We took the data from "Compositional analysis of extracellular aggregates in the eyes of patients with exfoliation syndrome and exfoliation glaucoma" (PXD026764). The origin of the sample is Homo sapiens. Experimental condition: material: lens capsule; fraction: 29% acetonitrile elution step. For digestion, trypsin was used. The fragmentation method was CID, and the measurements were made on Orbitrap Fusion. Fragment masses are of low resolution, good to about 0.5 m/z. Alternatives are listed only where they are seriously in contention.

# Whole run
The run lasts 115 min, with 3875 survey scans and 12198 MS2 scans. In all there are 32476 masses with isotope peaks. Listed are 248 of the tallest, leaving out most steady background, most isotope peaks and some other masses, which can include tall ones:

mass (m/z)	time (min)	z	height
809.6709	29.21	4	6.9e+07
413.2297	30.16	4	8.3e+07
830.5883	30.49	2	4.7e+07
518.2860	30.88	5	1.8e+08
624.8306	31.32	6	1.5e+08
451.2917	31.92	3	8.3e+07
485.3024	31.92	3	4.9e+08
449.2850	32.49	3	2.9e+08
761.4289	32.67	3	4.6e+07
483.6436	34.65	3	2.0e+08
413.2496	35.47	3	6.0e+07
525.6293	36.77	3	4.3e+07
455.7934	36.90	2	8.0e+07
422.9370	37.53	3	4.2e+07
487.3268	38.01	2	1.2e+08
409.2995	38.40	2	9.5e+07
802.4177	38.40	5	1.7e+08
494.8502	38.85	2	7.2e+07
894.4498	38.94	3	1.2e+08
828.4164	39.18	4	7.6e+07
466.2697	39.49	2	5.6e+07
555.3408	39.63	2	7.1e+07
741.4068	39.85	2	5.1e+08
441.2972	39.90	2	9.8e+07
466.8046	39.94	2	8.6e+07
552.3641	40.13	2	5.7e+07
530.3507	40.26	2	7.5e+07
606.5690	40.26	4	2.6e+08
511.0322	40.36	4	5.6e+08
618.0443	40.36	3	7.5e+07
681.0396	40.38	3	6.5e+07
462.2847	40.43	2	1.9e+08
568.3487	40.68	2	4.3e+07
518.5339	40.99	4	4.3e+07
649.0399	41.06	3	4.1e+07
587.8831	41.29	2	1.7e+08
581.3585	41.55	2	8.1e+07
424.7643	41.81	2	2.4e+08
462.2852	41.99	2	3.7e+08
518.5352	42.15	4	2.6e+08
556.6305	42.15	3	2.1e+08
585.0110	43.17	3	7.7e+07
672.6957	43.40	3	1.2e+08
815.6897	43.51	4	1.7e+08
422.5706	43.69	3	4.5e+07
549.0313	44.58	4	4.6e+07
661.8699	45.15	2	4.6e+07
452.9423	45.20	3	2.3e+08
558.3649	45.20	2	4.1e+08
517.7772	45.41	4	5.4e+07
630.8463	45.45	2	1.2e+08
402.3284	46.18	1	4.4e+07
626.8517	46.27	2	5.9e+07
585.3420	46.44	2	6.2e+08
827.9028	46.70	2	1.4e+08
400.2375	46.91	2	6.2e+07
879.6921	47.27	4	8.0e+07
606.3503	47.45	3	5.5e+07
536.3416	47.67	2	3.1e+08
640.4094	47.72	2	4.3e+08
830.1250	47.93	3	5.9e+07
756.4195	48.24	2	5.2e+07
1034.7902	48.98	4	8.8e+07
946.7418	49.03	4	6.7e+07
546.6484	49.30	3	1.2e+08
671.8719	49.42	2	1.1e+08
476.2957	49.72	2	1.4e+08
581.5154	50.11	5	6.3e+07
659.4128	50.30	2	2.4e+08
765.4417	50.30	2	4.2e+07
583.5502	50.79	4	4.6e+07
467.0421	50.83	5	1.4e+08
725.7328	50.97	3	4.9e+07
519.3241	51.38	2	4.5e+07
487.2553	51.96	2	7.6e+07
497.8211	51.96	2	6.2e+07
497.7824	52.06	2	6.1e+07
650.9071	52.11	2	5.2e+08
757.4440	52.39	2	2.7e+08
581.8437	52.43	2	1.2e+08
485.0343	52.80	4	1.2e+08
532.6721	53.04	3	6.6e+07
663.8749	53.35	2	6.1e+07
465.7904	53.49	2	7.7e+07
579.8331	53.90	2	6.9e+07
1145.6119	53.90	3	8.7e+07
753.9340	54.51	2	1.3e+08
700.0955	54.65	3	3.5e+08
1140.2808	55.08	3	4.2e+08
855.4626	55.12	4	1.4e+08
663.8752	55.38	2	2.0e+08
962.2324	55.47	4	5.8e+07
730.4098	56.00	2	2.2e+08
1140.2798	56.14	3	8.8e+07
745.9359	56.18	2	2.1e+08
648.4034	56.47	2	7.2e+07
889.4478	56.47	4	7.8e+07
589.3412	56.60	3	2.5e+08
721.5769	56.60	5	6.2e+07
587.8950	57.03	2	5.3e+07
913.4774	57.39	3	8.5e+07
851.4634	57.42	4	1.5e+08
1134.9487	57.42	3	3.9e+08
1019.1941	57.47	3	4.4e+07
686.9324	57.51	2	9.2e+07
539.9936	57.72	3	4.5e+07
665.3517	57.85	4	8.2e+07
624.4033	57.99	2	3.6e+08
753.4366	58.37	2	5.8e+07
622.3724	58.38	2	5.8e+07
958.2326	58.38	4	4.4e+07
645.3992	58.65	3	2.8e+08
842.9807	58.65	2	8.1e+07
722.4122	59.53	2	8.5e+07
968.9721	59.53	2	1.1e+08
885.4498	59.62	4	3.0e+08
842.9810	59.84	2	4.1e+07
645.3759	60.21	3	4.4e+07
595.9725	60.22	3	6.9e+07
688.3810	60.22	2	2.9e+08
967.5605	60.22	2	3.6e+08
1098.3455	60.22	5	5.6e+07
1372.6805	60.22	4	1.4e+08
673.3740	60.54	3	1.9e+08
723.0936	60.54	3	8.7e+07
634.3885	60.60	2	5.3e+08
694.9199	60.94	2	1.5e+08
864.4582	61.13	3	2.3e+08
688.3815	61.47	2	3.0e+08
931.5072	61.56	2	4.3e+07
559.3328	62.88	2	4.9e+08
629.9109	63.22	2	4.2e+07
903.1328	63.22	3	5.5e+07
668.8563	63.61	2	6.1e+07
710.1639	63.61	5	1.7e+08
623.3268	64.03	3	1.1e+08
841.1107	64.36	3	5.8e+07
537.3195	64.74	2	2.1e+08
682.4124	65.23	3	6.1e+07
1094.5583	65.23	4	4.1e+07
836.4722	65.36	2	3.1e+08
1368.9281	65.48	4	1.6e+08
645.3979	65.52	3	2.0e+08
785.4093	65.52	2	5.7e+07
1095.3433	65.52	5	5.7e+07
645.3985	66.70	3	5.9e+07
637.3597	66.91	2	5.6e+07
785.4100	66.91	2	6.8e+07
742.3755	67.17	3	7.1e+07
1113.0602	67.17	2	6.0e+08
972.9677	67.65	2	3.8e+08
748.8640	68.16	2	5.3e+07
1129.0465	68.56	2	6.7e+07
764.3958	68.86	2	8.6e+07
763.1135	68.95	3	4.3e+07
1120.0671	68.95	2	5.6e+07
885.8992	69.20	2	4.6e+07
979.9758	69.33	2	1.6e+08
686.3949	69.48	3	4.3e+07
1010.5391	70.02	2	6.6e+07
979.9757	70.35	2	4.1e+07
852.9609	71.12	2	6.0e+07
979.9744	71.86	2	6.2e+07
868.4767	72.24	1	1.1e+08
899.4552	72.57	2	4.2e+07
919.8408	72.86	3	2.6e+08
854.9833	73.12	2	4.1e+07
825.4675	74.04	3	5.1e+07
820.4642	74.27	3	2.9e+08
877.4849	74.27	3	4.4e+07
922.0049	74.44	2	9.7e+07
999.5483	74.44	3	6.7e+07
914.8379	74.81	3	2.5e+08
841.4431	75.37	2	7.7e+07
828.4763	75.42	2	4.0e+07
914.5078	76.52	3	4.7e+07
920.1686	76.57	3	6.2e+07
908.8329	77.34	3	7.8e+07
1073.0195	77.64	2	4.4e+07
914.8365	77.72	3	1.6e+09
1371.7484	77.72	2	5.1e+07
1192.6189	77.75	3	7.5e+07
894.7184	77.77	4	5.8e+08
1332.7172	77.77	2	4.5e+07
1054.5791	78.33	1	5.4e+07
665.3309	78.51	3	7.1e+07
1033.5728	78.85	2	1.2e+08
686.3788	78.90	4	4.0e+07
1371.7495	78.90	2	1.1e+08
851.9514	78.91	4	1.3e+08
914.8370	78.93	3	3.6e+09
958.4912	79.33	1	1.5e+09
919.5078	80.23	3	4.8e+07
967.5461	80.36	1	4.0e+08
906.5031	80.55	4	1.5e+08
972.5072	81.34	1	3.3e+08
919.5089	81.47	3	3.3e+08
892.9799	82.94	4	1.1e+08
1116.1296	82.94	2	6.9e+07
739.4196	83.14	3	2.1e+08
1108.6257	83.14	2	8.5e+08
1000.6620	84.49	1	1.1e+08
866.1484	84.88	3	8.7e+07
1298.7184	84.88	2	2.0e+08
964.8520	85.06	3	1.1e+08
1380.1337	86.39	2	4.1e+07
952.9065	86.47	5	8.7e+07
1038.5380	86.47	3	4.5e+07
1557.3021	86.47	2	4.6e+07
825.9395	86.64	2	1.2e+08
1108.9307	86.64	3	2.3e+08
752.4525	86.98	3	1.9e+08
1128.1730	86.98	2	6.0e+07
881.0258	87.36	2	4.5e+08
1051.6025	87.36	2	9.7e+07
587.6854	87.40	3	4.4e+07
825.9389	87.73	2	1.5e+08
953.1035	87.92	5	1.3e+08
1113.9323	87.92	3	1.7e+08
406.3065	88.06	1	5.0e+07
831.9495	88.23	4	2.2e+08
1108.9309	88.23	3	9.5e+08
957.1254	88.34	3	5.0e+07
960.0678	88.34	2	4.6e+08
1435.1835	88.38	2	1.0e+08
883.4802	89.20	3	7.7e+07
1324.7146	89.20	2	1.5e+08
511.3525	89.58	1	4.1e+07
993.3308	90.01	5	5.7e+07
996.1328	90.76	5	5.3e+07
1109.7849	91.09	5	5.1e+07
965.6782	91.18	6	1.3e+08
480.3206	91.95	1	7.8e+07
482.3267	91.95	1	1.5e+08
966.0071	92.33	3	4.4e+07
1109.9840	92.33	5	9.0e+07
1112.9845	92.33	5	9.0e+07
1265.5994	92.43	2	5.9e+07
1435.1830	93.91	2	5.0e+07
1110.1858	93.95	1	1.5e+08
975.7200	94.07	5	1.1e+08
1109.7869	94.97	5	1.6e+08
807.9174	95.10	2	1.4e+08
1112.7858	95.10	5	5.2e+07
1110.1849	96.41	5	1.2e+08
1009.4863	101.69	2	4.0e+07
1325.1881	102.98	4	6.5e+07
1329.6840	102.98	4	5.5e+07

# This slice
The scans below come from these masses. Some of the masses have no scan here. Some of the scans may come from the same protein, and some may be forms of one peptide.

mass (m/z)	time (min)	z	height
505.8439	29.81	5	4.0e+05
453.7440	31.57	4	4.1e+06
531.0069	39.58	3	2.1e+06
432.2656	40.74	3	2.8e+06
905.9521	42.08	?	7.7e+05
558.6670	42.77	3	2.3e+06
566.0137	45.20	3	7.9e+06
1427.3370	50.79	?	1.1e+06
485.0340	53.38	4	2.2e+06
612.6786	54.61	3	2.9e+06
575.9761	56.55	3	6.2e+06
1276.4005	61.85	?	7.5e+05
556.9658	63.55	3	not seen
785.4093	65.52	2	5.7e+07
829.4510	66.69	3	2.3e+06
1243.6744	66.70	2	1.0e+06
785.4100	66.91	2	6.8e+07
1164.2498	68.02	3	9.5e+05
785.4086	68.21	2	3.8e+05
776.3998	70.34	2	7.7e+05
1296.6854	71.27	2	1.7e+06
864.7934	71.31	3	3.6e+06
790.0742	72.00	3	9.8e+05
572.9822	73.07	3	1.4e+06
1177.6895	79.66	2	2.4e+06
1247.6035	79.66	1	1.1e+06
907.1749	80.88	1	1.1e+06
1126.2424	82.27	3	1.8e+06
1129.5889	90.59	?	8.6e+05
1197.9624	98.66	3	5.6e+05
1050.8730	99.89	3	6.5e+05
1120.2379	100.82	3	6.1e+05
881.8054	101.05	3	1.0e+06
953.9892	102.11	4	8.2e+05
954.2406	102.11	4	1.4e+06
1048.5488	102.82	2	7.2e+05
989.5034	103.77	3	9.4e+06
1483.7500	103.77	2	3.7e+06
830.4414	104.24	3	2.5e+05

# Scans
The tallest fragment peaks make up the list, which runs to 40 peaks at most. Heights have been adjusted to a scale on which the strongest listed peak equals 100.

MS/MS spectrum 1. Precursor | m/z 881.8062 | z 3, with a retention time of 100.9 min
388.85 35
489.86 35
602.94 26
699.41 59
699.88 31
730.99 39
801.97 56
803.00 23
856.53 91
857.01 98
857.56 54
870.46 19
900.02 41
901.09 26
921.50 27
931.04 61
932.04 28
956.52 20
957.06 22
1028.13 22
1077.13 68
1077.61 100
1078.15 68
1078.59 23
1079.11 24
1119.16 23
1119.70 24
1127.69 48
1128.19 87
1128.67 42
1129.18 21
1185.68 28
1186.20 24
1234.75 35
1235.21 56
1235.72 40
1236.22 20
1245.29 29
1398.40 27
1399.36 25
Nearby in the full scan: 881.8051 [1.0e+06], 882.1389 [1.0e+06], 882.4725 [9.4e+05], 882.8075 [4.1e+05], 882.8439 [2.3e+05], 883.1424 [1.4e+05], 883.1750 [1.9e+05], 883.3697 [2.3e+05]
Interpretation: [+229.1629]-GQLQMIQEQISNLEAQITDVR
Assignment confidence: strong
Other contenders: none
Matched peaks:
y3: 388.85
y4: 489.86
y5: 602.94
b10^2: 699.41
y6: 730.99
y7: 801.97
y7+i: 803.00
b13^2: 857.01
b14^2: 921.50
y8: 931.04
y8+i: 932.04
b15^2: 957.06
b7: 1028.13
b17^2: 1077.61
b18^2: 1128.19
b19^2: 1185.68
b20^2: 1235.21
y11: 1245.29
b10: 1398.40
b10+i: 1399.36

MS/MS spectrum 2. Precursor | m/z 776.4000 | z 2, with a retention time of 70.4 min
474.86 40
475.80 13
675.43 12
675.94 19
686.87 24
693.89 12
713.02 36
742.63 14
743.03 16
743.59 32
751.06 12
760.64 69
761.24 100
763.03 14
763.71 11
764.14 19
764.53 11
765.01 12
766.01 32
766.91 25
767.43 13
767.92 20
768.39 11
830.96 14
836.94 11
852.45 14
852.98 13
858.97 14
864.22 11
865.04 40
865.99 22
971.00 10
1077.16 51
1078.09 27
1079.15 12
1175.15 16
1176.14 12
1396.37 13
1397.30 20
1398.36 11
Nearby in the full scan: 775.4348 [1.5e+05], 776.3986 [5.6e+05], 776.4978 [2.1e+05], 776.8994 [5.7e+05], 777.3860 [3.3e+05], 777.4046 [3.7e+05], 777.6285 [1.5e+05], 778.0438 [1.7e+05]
Interpretation: [+229.1629]-FGFGQVPDNWR
Assignment confidence: strong
Other contenders: none
Matched peaks:
y3: 474.86
y3+i: 475.80
y5: 686.87
b5: 766.01
b6: 865.04
b6+i: 865.99
y8: 971.00
b8: 1077.16
b8+i: 1078.09
y10: 1175.15
y10+i: 1176.14

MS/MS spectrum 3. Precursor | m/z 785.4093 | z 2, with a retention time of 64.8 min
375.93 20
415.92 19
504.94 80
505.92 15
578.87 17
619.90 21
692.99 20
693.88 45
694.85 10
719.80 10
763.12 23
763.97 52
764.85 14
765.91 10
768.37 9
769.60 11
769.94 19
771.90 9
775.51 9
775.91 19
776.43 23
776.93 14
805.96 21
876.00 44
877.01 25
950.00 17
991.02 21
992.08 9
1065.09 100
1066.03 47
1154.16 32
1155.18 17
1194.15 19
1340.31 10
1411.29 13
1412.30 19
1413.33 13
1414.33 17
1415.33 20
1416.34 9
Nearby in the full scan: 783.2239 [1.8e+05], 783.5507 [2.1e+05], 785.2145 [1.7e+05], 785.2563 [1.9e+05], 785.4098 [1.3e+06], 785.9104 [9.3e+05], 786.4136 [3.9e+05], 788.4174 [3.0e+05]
Interpretation: [+229.1629]-WYNAWN[+0.9840]EK[+229.1629]
Assignment confidence: very strong
Other contenders: none
Matched peaks:
y1: 375.93
b1: 415.92
y2: 504.94
y2+i: 505.92
b2: 578.87
y3: 619.90
b3: 692.99
b4: 763.97
b4+i: 764.85
precursor-H2O^2: 775.91
y4: 805.96
b5: 950.00
y6: 991.02
y6+i: 992.08
b6: 1065.09
b6+i: 1066.03
y7: 1154.16
y7+i: 1155.18
b7: 1194.15

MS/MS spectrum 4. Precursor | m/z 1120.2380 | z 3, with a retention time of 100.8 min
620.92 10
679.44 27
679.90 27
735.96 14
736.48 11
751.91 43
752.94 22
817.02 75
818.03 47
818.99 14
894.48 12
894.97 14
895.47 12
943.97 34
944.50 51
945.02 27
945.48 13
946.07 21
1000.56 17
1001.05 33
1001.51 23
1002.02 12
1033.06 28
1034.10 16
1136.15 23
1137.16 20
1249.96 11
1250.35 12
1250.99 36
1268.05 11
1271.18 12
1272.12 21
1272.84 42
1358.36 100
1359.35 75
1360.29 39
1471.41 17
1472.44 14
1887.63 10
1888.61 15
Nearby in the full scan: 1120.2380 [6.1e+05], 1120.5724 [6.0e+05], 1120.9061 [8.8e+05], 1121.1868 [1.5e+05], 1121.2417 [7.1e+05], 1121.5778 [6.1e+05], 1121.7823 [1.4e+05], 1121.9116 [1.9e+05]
Interpretation: [+229.1629]-EVYMPSSIFQDDFVIPDISEPGTWK[+229.1629]
Assignment confidence: strong
Other contenders: none
Matched peaks:
b3: 620.92
y10^2: 679.44
y11^2: 735.96
b4: 751.91
b4+i: 752.94
y5: 817.02
y5+i: 818.03
b13^2: 894.97
b14^2: 944.50
b15^2: 1001.05
y7: 1033.06
y7+i: 1034.10
b8: 1136.15
b8+i: 1137.16
b20^2: 1271.18
y10: 1358.36
y10+i: 1359.35
y11: 1471.41
y11+i: 1472.44
b14: 1887.63

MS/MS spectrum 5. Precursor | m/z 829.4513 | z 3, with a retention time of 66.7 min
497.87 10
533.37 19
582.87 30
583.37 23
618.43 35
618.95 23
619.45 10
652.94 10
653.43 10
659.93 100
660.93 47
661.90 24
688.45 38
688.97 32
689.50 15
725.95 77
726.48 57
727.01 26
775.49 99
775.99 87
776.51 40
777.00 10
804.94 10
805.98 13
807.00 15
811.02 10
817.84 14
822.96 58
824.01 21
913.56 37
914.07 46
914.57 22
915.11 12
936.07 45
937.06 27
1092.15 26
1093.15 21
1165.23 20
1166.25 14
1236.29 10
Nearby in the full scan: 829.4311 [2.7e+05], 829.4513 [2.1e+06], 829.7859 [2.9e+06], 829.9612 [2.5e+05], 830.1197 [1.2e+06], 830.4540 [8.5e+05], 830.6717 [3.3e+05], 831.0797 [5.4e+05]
Interpretation: [+229.1629]-PAGGGVGAGAAAVASAGVIYPYQPR
Assignment confidence: strong
Other contenders: none
Matched peaks:
b12^2: 533.37
b13^2: 582.87
b14^2: 618.43
y5: 659.93
y5+i: 660.93
b16-H2O^2: 688.45
b17^2: 725.95
b18^2: 775.49
y6-H2O: 804.94
y6-NH3: 805.98
y6: 822.96
y6+i: 824.01
b20^2: 914.07
y7: 936.07
y7+i: 937.06
y9: 1092.15
y9+i: 1093.15
b13: 1165.23
b13+i: 1166.25
b14: 1236.29

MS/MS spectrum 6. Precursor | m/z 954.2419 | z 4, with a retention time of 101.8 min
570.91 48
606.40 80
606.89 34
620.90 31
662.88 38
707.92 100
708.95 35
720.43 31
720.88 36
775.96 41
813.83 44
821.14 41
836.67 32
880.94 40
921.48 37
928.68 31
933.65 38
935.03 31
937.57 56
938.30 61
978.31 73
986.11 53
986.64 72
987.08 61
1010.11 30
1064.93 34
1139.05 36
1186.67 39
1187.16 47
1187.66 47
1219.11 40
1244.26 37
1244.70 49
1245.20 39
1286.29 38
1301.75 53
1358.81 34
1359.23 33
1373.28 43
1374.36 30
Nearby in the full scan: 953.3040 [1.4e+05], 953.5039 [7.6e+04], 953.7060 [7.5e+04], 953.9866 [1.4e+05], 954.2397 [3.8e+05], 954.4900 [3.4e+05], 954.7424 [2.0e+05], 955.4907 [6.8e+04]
Interpretation: [+229.1629]-VIEHIM[+15.9949]EDLDTNADK[+229.1629]QLSFEEFIMLMAR via the M+1 peak
Assignment confidence: very strong
Other contenders: none
Matched peaks:
b3: 570.91
y5: 620.90
b5: 821.14
b14^2: 921.48
b20^3: 935.03
y14^2: 986.64
y8: 1010.11
y18^2: 1187.16
y19^2: 1244.70
y10: 1286.29
y21^2: 1358.81
y11: 1373.28
y11+i: 1374.36

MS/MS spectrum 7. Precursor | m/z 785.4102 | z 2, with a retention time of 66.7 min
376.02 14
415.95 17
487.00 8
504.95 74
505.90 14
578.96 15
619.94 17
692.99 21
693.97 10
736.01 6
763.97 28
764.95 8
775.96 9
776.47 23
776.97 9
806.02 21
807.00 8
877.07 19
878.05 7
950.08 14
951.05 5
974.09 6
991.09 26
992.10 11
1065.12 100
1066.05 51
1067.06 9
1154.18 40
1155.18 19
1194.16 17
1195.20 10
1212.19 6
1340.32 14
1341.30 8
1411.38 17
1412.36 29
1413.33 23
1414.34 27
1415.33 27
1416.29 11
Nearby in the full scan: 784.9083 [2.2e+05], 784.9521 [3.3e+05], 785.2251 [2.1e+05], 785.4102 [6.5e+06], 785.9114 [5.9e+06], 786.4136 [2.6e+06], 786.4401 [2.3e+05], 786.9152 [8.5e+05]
The same precursor as scan 3, but 2 min later. Recurring here: scan 3's b6, b7, y1, y2, y3, y4, y6 and y7.
Interpretation: [+229.1629]-WYNAWN[+0.9840]EK[+229.1629]
Assignment confidence: very strong
Other contenders: none
Matched peaks:
y1: 376.02
b1: 415.95
y2-H2O or y6-H2O^2: 487.00
y2: 504.95
y2+i: 505.90
b2: 578.96
y3: 619.94
b3: 692.99
b3+i: 693.97
a4: 736.01
b4: 763.97
b4+i: 764.95
precursor-H2O^2: 775.96
y4: 806.02
y4+i: 807.00
y5: 877.07
y5+i: 878.05
b5: 950.08
b5+i: 951.05
y6-NH3: 974.09
y6: 991.09
y6+i: 992.10
b6: 1065.12
b6+i: 1066.05
y7: 1154.18
y7+i: 1155.18
b7: 1194.16
b7+i: 1195.20

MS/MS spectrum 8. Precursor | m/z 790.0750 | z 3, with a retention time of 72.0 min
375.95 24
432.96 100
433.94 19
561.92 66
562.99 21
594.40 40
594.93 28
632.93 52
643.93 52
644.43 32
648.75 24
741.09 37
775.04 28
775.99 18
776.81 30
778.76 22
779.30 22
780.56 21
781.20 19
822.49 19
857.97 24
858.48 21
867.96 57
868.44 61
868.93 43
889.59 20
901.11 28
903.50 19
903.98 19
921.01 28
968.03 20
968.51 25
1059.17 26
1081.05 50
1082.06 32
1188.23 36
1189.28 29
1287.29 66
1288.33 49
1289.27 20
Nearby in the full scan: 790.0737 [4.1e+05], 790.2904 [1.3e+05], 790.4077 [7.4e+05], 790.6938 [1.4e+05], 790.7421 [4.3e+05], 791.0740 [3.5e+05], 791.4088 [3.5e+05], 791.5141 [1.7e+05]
Interpretation: [+229.1629]-LLATLC[+57.0215]SAEVC[+57.0215]QC[+57.0215]AEGK[+229.1629]
Assignment confidence: very strong
Other contenders: none
Matched peaks:
y1: 375.95
y2: 432.96
y2+i: 433.94
y3: 561.92
y3+i: 562.99
b9^2: 594.40
y4: 632.93
b10^2: 643.93
b5: 741.09
y5-H2O: 775.04
b12-H2O^2: 779.30
b13^2: 868.44
b6: 901.11
b14^2: 903.50
y6 or y14^2: 921.01
b15^2: 968.51
b8: 1059.17
y7: 1081.05
y7+i: 1082.06
b9: 1188.23
b9+i: 1189.28
b10: 1287.29
b10+i: 1288.33

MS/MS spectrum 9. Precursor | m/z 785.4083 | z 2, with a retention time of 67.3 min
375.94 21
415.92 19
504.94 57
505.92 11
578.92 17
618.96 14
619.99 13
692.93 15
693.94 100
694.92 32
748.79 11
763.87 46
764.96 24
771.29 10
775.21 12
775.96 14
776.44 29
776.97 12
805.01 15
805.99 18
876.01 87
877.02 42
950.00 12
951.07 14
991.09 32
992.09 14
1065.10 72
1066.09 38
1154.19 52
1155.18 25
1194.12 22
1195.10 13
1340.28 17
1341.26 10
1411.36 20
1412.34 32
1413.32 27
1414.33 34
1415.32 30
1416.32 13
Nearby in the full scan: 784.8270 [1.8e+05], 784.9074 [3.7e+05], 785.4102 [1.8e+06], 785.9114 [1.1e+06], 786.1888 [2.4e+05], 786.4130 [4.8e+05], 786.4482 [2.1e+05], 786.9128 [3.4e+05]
The same precursor as scan 3, but 2 min later. A modification may sit on another residue here, which would move the fragments between the two sites. Recurring here: scan 3's b1, b2, b6, b7, y1, y2, y6 and y7.
Interpretation: [+229.1629]-WYN[+0.9840]AWNEK[+229.1629]
Assignment confidence: strong
Other contenders: [+229.1629]-WYNAWN[+0.9840]EK[+229.1629] [very weak]
Matched peaks, taking the likeliest candidate:
y1: 375.94
b1: 415.92
y2: 504.94
y2+i: 505.92
b2: 578.92
y3: 618.96
b3: 693.94
b3+i: 694.92
precursor-H2O^2: 775.96
y4: 805.01
y5: 876.01
y5+i: 877.02
b5: 951.07
y6: 991.09
y6+i: 992.09
b6: 1065.10
b6+i: 1066.09
y7: 1154.19
y7+i: 1155.18
b7: 1194.12
b7+i: 1195.10

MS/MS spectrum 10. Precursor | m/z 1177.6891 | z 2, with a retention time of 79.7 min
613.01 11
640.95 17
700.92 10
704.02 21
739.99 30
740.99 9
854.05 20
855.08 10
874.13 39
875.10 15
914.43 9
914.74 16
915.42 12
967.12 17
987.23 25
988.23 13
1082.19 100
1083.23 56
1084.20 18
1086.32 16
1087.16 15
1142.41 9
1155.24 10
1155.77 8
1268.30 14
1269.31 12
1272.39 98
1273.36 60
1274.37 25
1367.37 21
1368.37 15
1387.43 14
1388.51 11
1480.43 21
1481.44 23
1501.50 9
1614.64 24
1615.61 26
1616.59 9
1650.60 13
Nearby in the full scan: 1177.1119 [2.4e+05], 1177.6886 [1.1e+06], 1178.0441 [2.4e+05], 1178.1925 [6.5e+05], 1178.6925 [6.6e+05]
Interpretation: [+229.1629]-SGGPLVNLDGEVIGINTLK[+229.1629]
Assignment confidence: very strong
Other contenders: none
Matched peaks:
a5: 613.01
b5: 640.95
y4: 704.02
b6: 739.99
b6+i: 740.99
b7: 854.05
b7+i: 855.08
y6: 874.13
y6+i: 875.10
b8: 967.12
y7: 987.23
y7+i: 988.23
b9: 1082.19
b9+i: 1083.23
y8: 1086.32
b11: 1268.30
b11+i: 1269.31
y10: 1272.39
y10+i: 1273.36
b12: 1367.37
b12+i: 1368.37
y11: 1387.43
y11+i: 1388.51
b13: 1480.43
b13+i: 1481.44
y13: 1614.64
y13+i: 1615.61
b15: 1650.60

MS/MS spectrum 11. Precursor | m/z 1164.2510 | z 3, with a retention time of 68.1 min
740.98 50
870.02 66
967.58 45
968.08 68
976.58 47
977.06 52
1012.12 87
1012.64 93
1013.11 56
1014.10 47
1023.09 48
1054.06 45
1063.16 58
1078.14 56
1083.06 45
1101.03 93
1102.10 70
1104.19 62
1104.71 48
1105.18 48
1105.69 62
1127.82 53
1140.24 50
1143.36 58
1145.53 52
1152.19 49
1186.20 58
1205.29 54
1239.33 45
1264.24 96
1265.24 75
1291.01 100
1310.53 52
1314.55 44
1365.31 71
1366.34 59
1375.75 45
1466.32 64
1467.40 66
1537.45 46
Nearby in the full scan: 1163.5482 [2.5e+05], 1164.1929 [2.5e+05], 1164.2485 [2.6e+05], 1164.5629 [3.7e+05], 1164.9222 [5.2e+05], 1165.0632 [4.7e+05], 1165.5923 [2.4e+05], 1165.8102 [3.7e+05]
Interpretation: [+229.1629]-K[+229.1629]PWYLEEC[+57.0215]SSTLATTYSSGESYDK[+229.1629] via the M+1 peak
Assignment confidence: very weak
Other contenders: none
Matched peaks:
y4: 740.98
y5: 870.02
b12^2: 977.06
b13^2: 1012.64
b14^2: 1063.16
y9: 1264.24
y9+i: 1265.24
y21^2 or b19^2: 1310.53
y10: 1365.31
y10+i: 1366.34
y11: 1466.32
y11+i: 1467.40
y12: 1537.45

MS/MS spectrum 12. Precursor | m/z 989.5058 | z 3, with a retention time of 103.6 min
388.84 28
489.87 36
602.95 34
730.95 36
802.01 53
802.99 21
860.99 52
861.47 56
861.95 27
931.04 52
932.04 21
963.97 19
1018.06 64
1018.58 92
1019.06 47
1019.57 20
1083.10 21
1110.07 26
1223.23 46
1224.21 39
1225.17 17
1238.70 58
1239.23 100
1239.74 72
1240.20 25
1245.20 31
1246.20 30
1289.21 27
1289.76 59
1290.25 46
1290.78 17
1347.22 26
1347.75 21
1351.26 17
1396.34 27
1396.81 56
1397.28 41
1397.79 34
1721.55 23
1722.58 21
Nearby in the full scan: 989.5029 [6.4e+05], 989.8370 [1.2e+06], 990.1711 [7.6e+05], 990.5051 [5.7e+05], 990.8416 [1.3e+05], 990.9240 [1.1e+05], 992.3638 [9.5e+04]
Relative to scan 1, this peptide measures about 323.10 Da heavier. Shared peaks include scan 1's y3, y4, y5, y6, y7, y8 and y11. Moved by the same mass, divided by the ion's charge: that scan's b7 to 1351.26 (b9 here), b10 to 1721.55 (b12 here), b13^2 to 1018.58 (b15^2 here), b14^2 to 1083.10 (b16^2 here), b17^2 to 1239.23 (b19^2 here).
Interpretation: [+229.1629]-YC[+57.0215]GQLQMIQEQISNLEAQITDVR
Assignment confidence: strong
Other contenders: none
Matched peaks:
y3: 388.84
y4: 489.87
y5: 602.95
y6: 730.95
y7: 802.01
y7+i: 802.99
b12^2: 861.47
y8: 931.04
y8+i: 932.04
b15^2: 1018.58
b16^2: 1083.10
b7: 1110.07
b8: 1223.23
b8+i: 1224.21
b19^2: 1239.23
y11: 1245.20
y11+i: 1246.20
b20^2: 1289.76
b21^2: 1347.22
b9: 1351.26
b22^2: 1396.81
b12: 1721.55
b12+i: 1722.58

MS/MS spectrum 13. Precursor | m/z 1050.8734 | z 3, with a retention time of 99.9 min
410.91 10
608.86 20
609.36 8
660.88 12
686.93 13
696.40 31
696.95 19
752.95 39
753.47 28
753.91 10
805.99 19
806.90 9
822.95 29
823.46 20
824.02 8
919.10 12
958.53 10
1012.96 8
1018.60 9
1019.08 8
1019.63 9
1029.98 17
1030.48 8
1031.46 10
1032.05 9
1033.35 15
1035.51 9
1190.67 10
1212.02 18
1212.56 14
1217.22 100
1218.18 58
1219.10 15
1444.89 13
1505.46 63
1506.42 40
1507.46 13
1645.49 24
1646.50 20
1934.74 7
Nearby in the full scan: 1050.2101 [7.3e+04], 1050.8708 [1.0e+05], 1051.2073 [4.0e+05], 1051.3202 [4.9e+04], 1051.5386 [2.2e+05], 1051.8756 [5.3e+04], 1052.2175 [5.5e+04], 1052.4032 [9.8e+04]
Interpretation: [+229.1629]-GTEAVGSTFLEAIPMSLPPDVEFNRPF
Assignment confidence: weak
Other contenders: none
Matched peaks:
y10^2: 609.36
b5: 686.93
b13^2: 752.95
y14^2: 822.95
b17-H2O^2: 958.53
y10: 1217.22
y10+i: 1218.18
b25^2: 1444.89
b13: 1505.46
b13+i: 1506.42
y14: 1645.49
y14+i: 1646.50

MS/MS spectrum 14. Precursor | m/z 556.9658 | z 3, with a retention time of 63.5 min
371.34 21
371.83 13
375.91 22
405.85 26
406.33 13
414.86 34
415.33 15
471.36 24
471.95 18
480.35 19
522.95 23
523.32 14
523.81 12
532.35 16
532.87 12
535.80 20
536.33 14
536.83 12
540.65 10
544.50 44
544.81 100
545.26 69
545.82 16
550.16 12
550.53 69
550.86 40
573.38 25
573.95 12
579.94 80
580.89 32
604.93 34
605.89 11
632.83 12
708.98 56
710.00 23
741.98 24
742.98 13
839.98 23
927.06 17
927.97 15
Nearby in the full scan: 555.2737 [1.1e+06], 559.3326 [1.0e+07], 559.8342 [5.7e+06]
Interpretation: [+229.1629]-LFDHSMEGFK[+229.1629]
Assignment confidence: very strong
Other contenders: none
Matched peaks:
b4^2: 371.34
y1: 375.91
b5-H2O^2: 405.85
b5^2: 414.86
b6-H2O^2: 471.36
b2-H2O: 471.95
b6^2: 480.35
y2: 522.95
y7^2: 532.35
b7^2: 544.81
precursor-H2O^3: 550.53
b8^2: 573.38
y3: 579.94
y3+i: 580.89
b3: 604.93
b3+i: 605.89
y4: 708.98
y4+i: 710.00
b4: 741.98
b4+i: 742.98
y5: 839.98
y6: 927.06

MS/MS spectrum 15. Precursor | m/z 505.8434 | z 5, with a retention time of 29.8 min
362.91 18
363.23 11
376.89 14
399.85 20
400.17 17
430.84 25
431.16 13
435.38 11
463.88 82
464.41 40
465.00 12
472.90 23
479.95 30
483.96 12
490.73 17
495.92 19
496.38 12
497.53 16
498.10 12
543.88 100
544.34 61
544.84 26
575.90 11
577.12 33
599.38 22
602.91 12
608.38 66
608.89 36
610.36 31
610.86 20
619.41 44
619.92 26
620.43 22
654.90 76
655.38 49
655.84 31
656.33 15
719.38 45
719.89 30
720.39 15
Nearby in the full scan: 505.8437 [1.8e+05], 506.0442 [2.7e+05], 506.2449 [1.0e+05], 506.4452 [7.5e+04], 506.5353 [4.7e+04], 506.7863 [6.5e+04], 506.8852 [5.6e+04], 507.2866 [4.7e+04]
Interpretation: no peptide assigned

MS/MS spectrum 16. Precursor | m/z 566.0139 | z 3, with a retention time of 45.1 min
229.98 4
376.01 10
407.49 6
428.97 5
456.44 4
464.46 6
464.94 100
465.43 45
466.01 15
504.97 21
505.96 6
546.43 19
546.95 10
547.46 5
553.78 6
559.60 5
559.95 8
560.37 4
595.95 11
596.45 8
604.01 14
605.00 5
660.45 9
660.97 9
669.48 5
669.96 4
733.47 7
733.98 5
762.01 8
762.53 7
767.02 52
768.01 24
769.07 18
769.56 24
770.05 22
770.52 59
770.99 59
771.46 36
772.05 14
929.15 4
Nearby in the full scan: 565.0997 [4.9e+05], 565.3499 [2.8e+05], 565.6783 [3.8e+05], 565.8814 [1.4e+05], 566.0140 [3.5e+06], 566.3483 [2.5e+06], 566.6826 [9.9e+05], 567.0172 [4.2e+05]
Interpretation: [+229.1629]-K[+229.1629]INDYVEK[+229.1629]
Assignment confidence: strong
Other contenders: none
Matched peaks:
y1: 376.01
b3^2: 407.49
b4^2: 464.94
y2: 504.97
y2+i: 505.96
b5^2: 546.95
precursor-H2O^3: 559.95
b6^2: 595.95
y3: 604.01
y3+i: 605.00
b7^2: 660.45
y4: 767.02
y4+i: 768.01
b4: 929.15

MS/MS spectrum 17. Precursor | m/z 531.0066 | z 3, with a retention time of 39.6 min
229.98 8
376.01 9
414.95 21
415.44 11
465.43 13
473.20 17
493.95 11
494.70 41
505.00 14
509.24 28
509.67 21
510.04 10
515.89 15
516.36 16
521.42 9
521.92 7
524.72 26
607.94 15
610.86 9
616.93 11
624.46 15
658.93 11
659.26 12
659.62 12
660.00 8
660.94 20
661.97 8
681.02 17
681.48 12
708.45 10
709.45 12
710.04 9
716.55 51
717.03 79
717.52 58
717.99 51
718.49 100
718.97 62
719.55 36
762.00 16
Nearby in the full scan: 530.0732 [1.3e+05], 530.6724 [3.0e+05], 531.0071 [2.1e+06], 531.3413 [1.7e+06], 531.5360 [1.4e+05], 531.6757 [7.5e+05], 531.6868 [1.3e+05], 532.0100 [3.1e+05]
Interpretation: [+229.1629]-EK[+229.1629]LTGLDK[+229.1629]
Assignment confidence: weak
Other contenders: [+229.1629]-LK[+229.1629]ETGVEK[+229.1629] [very weak]
Matched peaks, taking the likeliest candidate:
y1: 376.01
b3^2: 414.95
b4^2: 465.43
b5^2: 494.70
precursor-H2O^3: 524.72
y7^2: 616.93
y4: 660.94
y4+i: 661.97
y5: 762.00

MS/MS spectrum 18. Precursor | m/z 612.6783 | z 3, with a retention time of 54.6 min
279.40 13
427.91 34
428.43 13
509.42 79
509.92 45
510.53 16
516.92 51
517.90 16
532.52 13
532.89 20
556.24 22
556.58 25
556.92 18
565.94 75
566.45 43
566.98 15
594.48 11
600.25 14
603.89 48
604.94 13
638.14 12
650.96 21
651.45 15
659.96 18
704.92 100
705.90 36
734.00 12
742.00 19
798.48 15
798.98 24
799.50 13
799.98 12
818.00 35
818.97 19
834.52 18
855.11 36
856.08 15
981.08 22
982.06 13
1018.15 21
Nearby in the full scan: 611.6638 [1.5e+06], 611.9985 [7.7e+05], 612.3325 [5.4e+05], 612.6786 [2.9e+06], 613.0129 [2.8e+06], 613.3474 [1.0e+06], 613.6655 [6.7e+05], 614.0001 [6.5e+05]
Interpretation: [+229.1629]-RGDLAIYLTSPSGTR
Assignment confidence: very strong
Other contenders: none
Matched peaks:
b3^2: 279.40
b6^2: 427.91
b7^2: 509.42
y5: 516.92
y5+i: 517.90
b8-H2O^2: 556.92
b8^2: 565.94
y6: 603.89
y6+i: 604.94
b10-H2O^2: 650.96
b10^2: 659.96
y7: 704.92
y7+i: 705.90
b5: 742.00
y8: 818.00
y8+i: 818.97
b6: 855.11
b6+i: 856.08
y9: 981.08
y9+i: 982.06
b7: 1018.15

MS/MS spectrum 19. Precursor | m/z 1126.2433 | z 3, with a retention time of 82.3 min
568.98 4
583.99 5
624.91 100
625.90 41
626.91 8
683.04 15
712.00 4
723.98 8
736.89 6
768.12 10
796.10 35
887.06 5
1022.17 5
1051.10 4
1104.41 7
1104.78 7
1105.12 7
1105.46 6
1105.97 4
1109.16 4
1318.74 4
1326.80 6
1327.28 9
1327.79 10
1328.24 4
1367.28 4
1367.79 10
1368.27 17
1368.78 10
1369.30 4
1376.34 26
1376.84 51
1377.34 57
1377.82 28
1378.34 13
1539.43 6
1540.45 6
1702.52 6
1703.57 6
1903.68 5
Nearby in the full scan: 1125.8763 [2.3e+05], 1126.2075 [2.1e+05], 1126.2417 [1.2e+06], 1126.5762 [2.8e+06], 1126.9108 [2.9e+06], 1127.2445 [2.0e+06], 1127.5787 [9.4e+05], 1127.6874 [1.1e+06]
Interpretation: [+229.1629]-QLIQWENNGQVYSLLNSGSEYVPAGPQR
Assignment confidence: strong
Other contenders: none
Matched peaks:
b3: 583.99
y6: 624.91
y6+i: 625.90
b4: 712.00
y7: 723.98
y8: 887.06
b21^2: 1327.28
b22-H2O^2: 1367.28
b22^2: 1376.84
b11: 1539.43
b11+i: 1540.45
b12: 1702.52
b12+i: 1703.57

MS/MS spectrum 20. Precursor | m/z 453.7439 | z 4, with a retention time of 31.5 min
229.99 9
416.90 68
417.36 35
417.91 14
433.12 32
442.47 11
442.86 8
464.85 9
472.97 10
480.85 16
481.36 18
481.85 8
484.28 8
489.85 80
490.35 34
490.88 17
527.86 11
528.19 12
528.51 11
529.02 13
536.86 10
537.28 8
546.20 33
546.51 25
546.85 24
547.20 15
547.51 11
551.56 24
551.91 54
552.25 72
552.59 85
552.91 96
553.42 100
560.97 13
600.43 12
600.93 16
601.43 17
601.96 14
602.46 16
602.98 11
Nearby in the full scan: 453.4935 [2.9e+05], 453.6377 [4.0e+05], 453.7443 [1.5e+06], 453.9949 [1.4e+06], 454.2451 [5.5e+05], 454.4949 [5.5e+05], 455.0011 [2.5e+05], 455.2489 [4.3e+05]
Interpretation: not identified

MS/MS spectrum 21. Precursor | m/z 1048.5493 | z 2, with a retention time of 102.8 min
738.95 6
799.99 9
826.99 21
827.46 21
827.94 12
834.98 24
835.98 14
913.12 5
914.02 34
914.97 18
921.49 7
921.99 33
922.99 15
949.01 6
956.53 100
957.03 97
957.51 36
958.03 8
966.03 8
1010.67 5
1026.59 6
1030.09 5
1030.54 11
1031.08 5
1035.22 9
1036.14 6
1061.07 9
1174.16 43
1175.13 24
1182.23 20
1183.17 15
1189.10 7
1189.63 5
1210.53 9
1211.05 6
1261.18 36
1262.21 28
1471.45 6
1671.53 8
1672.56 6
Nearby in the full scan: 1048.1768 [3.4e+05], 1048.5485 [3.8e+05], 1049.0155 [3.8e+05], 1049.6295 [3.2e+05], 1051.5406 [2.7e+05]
Interpretation: [+229.1629]-NNNDNIFLSPLSISTAF
Assignment confidence: weak
Other contenders: none
Matched peaks:
y8: 834.98
y8+i: 835.98
b6: 914.02
b6+i: 914.97
y10: 1035.22
y10+i: 1036.14
b7: 1061.07
b8: 1174.16
b8+i: 1175.13
y11: 1182.23
y11+i: 1183.17
b9: 1261.18
b9+i: 1262.21
b11: 1471.45
b13: 1671.53
b13+i: 1672.56

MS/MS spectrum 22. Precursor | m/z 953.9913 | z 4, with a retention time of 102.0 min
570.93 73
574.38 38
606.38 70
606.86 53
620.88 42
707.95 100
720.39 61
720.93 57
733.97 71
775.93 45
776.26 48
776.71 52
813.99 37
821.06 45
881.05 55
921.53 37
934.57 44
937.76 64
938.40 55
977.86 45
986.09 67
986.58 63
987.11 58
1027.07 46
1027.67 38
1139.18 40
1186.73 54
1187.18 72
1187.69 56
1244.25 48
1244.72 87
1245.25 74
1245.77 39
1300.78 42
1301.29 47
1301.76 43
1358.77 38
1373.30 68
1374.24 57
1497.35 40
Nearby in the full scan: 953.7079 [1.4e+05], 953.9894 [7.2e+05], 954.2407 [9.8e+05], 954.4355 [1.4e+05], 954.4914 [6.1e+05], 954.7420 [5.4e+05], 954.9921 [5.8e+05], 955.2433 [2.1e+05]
Interpretation: [+229.1629]-VIEHIM[+15.9949]EDLDTNADK[+229.1629]QLSFEEFIMLMAR
Assignment confidence: very strong
Other contenders: none
Matched peaks:
b3: 570.93
y5: 620.88
b4: 707.95
y6: 733.97
b16^3: 776.26
b17^3: 813.99
b5: 821.06
y7: 881.05
b14^2: 921.53
y14^2: 986.09
b22^3: 1027.07
y9: 1139.18
y18^2: 1187.18
y19^2: 1244.72
y20^2: 1301.29
y21^2: 1358.77
y11: 1373.30
y11+i: 1374.24

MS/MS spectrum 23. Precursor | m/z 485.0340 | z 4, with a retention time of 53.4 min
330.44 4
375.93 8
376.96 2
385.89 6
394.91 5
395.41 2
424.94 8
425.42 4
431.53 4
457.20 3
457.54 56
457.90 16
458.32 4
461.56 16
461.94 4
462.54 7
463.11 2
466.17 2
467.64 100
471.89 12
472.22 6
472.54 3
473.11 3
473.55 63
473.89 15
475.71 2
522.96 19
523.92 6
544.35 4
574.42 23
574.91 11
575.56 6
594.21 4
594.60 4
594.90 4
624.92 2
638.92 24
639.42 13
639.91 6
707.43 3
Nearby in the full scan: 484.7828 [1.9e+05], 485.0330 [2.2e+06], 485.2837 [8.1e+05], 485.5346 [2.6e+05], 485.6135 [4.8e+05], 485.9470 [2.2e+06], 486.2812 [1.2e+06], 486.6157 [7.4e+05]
Interpretation: [+229.1629]-FK[+229.1629]DLGEEHFK[+229.1629]
Assignment confidence: weak
Other contenders: none
Matched peaks:
b6^2: 574.91
b7^2: 639.42

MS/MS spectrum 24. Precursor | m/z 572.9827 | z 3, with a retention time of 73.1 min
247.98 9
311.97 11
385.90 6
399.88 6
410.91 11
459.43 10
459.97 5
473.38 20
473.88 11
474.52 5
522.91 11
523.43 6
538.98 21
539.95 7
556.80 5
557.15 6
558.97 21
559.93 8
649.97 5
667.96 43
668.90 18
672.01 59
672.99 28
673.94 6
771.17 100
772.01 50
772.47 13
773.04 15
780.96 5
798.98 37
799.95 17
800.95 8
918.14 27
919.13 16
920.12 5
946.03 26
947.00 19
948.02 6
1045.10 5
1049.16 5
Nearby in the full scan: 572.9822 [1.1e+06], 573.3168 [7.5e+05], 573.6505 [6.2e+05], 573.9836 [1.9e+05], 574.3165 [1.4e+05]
Interpretation: [+229.1629]-ESLIVFMEQVHR
Assignment confidence: very strong
Other contenders: none
Matched peaks:
y2: 311.97
y6^2: 399.88
y3: 410.91
b6^2: 459.43
y7^2: 473.38
y8^2: 522.91
y4: 538.98
y4+i: 539.95
b3: 558.97
b3+i: 559.93
y5-H2O: 649.97
y5: 667.96
y5+i: 668.90
b4: 672.01
b4+i: 672.99
b5: 771.17
b5+i: 772.01
y6-H2O: 780.96
y6: 798.98
y6+i: 799.95
b6: 918.14
b6+i: 919.13
y7: 946.03
y7+i: 947.00
y8: 1045.10
b7: 1049.16

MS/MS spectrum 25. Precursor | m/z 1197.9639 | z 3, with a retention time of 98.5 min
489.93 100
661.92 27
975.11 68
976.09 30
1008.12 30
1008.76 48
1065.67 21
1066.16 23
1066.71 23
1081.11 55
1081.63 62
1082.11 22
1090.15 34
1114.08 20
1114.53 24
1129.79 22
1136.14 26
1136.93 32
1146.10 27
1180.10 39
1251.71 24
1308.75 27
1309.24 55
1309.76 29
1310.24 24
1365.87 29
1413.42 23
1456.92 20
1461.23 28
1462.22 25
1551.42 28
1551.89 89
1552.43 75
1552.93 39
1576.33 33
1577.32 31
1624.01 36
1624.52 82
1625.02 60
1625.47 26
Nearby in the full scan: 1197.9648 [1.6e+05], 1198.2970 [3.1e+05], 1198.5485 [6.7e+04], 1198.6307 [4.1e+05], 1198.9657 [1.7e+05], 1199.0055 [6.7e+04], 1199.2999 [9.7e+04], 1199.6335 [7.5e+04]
Interpretation: [+229.1629]-N[+0.9840]YSPYYNTIDDLK[+229.1629]DQIVDLTVGN[+0.9840]NK[+229.1629]
Assignment confidence: weak
Other contenders: [+229.1629]-NYSPYYN[+0.9840]TIDDLK[+229.1629]DQIVDLTVGN[+0.9840]NK[+229.1629] [very weak]
Matched peaks, taking the likeliest candidate:
y2: 489.93
y4: 661.92
y7: 975.11
y7+i: 976.09
y14^2: 1008.76
y15^2: 1066.16
b14^2: 1081.63
y8: 1090.15
b7-H2O: 1114.08
y16-H2O^2: 1114.53
b15-H2O^2: 1136.14
y17^2: 1180.10
b17^2: 1251.71
b18^2: 1309.24
b19^2: 1365.87
y11-NH3: 1413.42
b21-NH3^2 or b21-H2O^2: 1456.92
b10: 1461.23
b10+i: 1462.22
b23^2: 1551.89
b11: 1576.33
b11+i: 1577.32
y24^2: 1624.52

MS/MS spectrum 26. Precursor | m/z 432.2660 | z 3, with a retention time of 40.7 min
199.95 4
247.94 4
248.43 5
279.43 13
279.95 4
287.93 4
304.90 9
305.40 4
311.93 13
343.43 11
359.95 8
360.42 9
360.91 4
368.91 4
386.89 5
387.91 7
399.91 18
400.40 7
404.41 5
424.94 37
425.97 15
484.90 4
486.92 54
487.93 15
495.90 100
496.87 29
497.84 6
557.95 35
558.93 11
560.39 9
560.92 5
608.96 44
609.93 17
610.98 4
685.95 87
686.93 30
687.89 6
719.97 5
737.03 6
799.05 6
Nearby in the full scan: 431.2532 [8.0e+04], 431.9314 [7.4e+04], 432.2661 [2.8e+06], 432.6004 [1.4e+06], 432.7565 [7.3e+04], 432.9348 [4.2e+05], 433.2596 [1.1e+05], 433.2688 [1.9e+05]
Interpretation: [+229.1629]-SAVAQIALHR
Assignment confidence: very strong
Other contenders: none
Matched peaks:
y4^2: 248.43
b4^2: 279.43
y5^2: 304.90
y2: 311.93
b5^2: 343.43
a2 or y6-H2O^2: 359.95
y6^2: 368.91
b2: 387.91
b6^2: 399.91
y7^2: 404.41
y3: 424.94
y3+i: 425.97
b3: 486.92
b3+i: 487.93
y4: 495.90
y4+i: 496.87
b4: 557.95
b4+i: 558.93
b9^2: 560.39
y5: 608.96
y5+i: 609.93
b5: 685.95
b5+i: 686.93
y6: 737.03
b6: 799.05

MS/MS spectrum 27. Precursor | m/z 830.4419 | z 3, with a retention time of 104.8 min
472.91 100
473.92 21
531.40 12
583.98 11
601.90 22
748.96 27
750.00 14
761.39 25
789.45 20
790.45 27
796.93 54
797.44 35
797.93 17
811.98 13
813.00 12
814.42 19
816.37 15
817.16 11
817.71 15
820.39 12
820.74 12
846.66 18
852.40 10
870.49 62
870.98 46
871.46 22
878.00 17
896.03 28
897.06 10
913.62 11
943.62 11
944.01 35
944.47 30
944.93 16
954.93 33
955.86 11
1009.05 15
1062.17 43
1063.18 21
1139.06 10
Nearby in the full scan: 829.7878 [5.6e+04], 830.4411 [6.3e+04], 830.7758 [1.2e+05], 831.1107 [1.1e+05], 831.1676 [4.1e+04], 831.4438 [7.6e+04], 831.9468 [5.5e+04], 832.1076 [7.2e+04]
Interpretation: [+229.1629]-SDFTVVAIDVDMAFFEPK[+229.1629]
Assignment confidence: strong
Other contenders: none
Matched peaks:
y2: 472.91
y2+i: 473.92
y3-H2O: 583.98
y3: 601.90
y4: 748.96
y4+i: 750.00
b13^2: 796.93
b14^2: 870.49
b6: 878.00
y5: 896.03
y5+i: 897.06
b15^2: 944.01
b16^2: 1009.05
b8: 1062.17
b8+i: 1063.18

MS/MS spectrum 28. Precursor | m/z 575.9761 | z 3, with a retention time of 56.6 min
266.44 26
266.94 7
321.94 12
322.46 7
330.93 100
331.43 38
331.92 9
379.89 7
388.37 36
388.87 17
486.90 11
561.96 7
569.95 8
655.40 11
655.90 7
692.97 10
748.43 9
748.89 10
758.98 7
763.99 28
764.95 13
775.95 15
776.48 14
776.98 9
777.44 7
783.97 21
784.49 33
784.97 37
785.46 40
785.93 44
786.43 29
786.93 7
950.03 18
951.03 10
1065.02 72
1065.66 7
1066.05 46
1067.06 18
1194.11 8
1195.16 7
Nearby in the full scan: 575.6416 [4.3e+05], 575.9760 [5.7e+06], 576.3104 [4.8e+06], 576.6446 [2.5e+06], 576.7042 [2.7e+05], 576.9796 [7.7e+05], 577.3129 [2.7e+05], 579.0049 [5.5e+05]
Compared with scan 7, the neutral mass is about 156.10 Da heavier. Recurring here: that scan's b3, b4, b5, b6 and b7.
Interpretation: [+229.1629]-WYNAWN[+0.9840]EK[+229.1629]R
Assignment confidence: moderate
Other contenders: [+229.1629]-WYN[+0.9840]AWNEK[+229.1629]R [very weak]
Matched peaks, taking the likeliest candidate:
y2^2: 266.44
y3^2: 330.93
y4^2: 388.37
b2-NH3: 561.96
precursor-H2O^3: 569.95
y8^2: 655.40
b3: 692.97
y4-NH3: 758.98
b4: 763.99
b4+i: 764.95
b8^2: 776.48
b5: 950.03
b5+i: 951.03
b6: 1065.02
b7: 1194.11
b7+i: 1195.16

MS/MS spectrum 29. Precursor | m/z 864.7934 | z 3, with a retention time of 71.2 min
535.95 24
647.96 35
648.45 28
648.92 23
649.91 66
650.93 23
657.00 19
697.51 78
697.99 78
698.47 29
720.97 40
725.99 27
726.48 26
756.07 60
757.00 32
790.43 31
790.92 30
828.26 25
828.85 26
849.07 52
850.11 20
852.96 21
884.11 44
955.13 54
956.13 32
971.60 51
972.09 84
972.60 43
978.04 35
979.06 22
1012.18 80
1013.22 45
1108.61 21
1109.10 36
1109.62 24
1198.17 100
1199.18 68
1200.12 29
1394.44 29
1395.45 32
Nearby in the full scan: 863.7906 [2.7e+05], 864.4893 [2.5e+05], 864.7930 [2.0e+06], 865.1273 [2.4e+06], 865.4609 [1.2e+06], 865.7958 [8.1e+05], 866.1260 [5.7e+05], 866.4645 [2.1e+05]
Interpretation: [+229.1629]-AGSVLVQAGPWVGYEQANC[+57.0215]K[+229.1629]
Assignment confidence: very strong
Other contenders: none
Matched peaks:
y2: 535.95
b11^2: 647.96
y3: 649.91
y3+i: 650.93
b5: 657.00
b12^2: 697.51
y4: 720.97
b13^2: 725.99
b6: 756.07
b6+i: 757.00
y11^2: 790.43
y5: 849.07
y5+i: 850.11
b7: 884.11
b8: 955.13
b8+i: 956.13
b17^2: 972.09
y6: 978.04
y6+i: 979.06
b9: 1012.18
b9+i: 1013.22
b19^2 or y18-H2O^2: 1108.61
y8: 1198.17
y8+i: 1199.18
b12: 1394.44

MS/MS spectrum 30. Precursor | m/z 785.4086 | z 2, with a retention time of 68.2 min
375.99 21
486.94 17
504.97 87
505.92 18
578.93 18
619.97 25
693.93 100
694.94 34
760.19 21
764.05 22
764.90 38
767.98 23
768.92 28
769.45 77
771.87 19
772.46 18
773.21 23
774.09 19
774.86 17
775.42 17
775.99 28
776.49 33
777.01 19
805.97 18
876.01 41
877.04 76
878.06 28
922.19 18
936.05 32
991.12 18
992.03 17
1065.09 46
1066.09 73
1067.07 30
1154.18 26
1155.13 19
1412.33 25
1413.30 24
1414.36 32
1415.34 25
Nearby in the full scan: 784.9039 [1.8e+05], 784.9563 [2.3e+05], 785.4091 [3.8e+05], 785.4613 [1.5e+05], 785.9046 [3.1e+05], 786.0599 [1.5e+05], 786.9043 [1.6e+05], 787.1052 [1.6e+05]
The same precursor as scan 9. A modification may sit on another residue here, which would move the fragments between the two sites. Recurring here: scan 9's b2, b6, y1, y2, y6 and y7.
Interpretation: [+229.1629]-WYNAWN[+0.9840]EK[+229.1629]
Assignment confidence: moderate
Other contenders: [+229.1629]-WYN[+0.9840]AWNEK[+229.1629] [very weak]
Matched peaks, taking the likeliest candidate:
y1: 375.99
y2-H2O or y6-H2O^2: 486.94
y2: 504.97
y2+i: 505.92
b2: 578.93
y3: 619.97
b4: 764.05
precursor-H2O^2: 776.49
y4: 805.97
y5: 877.04
y5+i: 878.06
a5: 922.19
y6: 991.12
b6: 1065.09
y7: 1154.18
y7+i: 1155.13

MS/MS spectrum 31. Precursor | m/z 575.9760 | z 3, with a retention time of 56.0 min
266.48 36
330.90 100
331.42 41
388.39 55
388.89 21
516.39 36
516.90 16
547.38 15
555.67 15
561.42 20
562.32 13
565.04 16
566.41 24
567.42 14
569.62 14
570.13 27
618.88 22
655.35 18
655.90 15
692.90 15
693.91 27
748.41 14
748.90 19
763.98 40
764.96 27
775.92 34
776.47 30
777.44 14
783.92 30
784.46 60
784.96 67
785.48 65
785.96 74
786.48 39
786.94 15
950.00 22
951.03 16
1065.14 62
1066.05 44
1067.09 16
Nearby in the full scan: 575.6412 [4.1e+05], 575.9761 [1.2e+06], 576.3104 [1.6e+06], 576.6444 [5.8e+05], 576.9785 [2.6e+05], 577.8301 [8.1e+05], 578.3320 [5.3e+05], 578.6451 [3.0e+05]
Interpretation: [+229.1629]-WYN[+0.9840]AWNEK[+229.1629]R
Assignment confidence: moderate
Other contenders: [+229.1629]-WYNAWN[+0.9840]EK[+229.1629]R [very weak]
Matched peaks, taking the likeliest candidate:
y2^2: 266.48
y3^2: 330.90
y4^2: 388.39
y6^2: 516.39
y7-H2O^2: 565.04
precursor-H2O^3: 569.62
y8^2: 655.35
b3: 693.91
b8^2: 775.92
b6: 1065.14
b6+i: 1066.05

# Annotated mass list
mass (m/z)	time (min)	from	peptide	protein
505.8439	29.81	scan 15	unknown	-
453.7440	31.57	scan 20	unknown	-
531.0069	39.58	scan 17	[+229.1629]-EK[+229.1629]LTGLDK[+229.1629] (only a guess)	-
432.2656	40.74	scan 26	[+229.1629]-SAVAQIALHR	SEMA3B
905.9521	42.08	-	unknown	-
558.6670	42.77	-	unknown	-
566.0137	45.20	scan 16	[+229.1629]-K[+229.1629]INDYVEK[+229.1629]	SERPINA1 of Bos taurus, a contaminant
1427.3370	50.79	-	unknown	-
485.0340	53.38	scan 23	[+229.1629]-FK[+229.1629]DLGEEHFK[+229.1629] (uncertain)	ALB of Bos taurus, a contaminant, if the peptide is right
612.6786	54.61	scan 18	[+229.1629]-RGDLAIYLTSPSGTR	PCSK5
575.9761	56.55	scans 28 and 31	[+229.1629]-WYN[+0.9840]AWNEK[+229.1629]R (site uncertain)	CXCL14
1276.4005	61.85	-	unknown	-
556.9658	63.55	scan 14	[+229.1629]-LFDHSMEGFK[+229.1629]	PCSK5
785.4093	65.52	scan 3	[+229.1629]-WYNAWN[+0.9840]EK[+229.1629]	CXCL14
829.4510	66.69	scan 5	[+229.1629]-PAGGGVGAGAAAVASAGVIYPYQPR	LOXL1
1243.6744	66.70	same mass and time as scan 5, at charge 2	[+229.1629]-PAGGGVGAGAAAVASAGVIYPYQPR	LOXL1
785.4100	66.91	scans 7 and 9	[+229.1629]-WYNAWN[+0.9840]EK[+229.1629]	CXCL14
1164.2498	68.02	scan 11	[+229.1629]-K[+229.1629]PWYLEEC[+57.0215]SSTLATTYSSGESYDK[+229.1629] via the M+1 peak (only a guess)	PCSK5, if the peptide is right
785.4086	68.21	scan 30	[+229.1629]-WYNAWN[+0.9840]EK[+229.1629] (site uncertain)	CXCL14
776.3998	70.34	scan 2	[+229.1629]-FGFGQVPDNWR	LOXL1
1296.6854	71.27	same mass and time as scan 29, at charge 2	[+229.1629]-AGSVLVQAGPWVGYEQANC[+57.0215]K[+229.1629]	CRYBB2
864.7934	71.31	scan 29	[+229.1629]-AGSVLVQAGPWVGYEQANC[+57.0215]K[+229.1629]	CRYBB2
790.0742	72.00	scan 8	[+229.1629]-LLATLC[+57.0215]SAEVC[+57.0215]QC[+57.0215]AEGK[+229.1629]	C4B (or a close relative)
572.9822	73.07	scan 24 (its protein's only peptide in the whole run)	[+229.1629]-ESLIVFMEQVHR	CPXM2 (rests on one peptide)
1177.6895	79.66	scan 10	[+229.1629]-SGGPLVNLDGEVIGINTLK[+229.1629]	HTRA1 (or a close relative)
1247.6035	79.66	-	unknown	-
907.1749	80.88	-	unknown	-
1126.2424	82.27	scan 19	[+229.1629]-QLIQWENNGQVYSLLNSGSEYVPAGPQR	LOXL1
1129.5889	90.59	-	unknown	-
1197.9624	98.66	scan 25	[+229.1629]-N[+0.9840]YSPYYNTIDDLK[+229.1629]DQIVDLTVGN[+0.9840]NK[+229.1629] (only a guess)	KRT9 (or a close relative), a contaminant, if the peptide is right
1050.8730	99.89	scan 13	[+229.1629]-GTEAVGSTFLEAIPMSLPPDVEFNRPF (uncertain)	SERPINA1 of Bos taurus, a contaminant, if the peptide is right
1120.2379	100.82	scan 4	[+229.1629]-EVYMPSSIFQDDFVIPDISEPGTWK[+229.1629]	C4B (or a close relative)
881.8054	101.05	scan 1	[+229.1629]-GQLQMIQEQISNLEAQITDVR	KRT9 (or a close relative), a contaminant
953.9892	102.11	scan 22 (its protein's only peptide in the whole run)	[+229.1629]-VIEHIM[+15.9949]EDLDTNADK[+229.1629]QLSFEEFIMLMAR	S100A9 (rests on one peptide)
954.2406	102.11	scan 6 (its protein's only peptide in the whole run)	[+229.1629]-VIEHIM[+15.9949]EDLDTNADK[+229.1629]QLSFEEFIMLMAR via the M+1 peak	S100A9 (rests on one peptide)
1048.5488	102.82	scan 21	[+229.1629]-NNNDNIFLSPLSISTAF (only a guess)	SERPINC1 of Bos taurus, a contaminant, if the peptide is right
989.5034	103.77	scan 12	[+229.1629]-YC[+57.0215]GQLQMIQEQISNLEAQITDVR	KRT9 (or a close relative), a contaminant
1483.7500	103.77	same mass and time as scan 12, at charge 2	[+229.1629]-YC[+57.0215]GQLQMIQEQISNLEAQITDVR	KRT9 (or a close relative), a contaminant
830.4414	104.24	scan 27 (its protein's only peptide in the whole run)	[+229.1629]-SDFTVVAIDVDMAFFEPK[+229.1629]	DIPK1C (rests on one peptide)

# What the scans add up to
- Scans 1 and 12: 2 peptides of Keratin, type I cytoskeletal 9 (KRT9, P35527), a common contaminant. These scans cover residues 405-427 of its 623 residues. Scan 25 may belong here too.
- Scans 2, 5 and 19: 3 peptides of Lysyl oxidase homolog 1 (LOXL1, Q08397). These scans cover residues 41-68, 119-129 and 207-231 of its 574 residues.
- Scans 3, 7, 9, 28, 30 and 31: 2 peptides of C-X-C motif chemokine 14 (CXCL14, O95715). These scans cover residues 98-106 of its 111 residues.
- Scans 4 and 8: 2 peptides of Complement C4-B (C4B, P0C0L5). These scans cover residues 190-214 and 1578-1594 of its 1744 residues. Each could also come from a close relative.
- Scans 14 and 18: 2 peptides of Proprotein convertase subtilisin/kexin type 5 (PCSK5, Q92824). These scans cover residues 519-533 and 541-550 of its 1860 residues. Scan 11 may belong here too.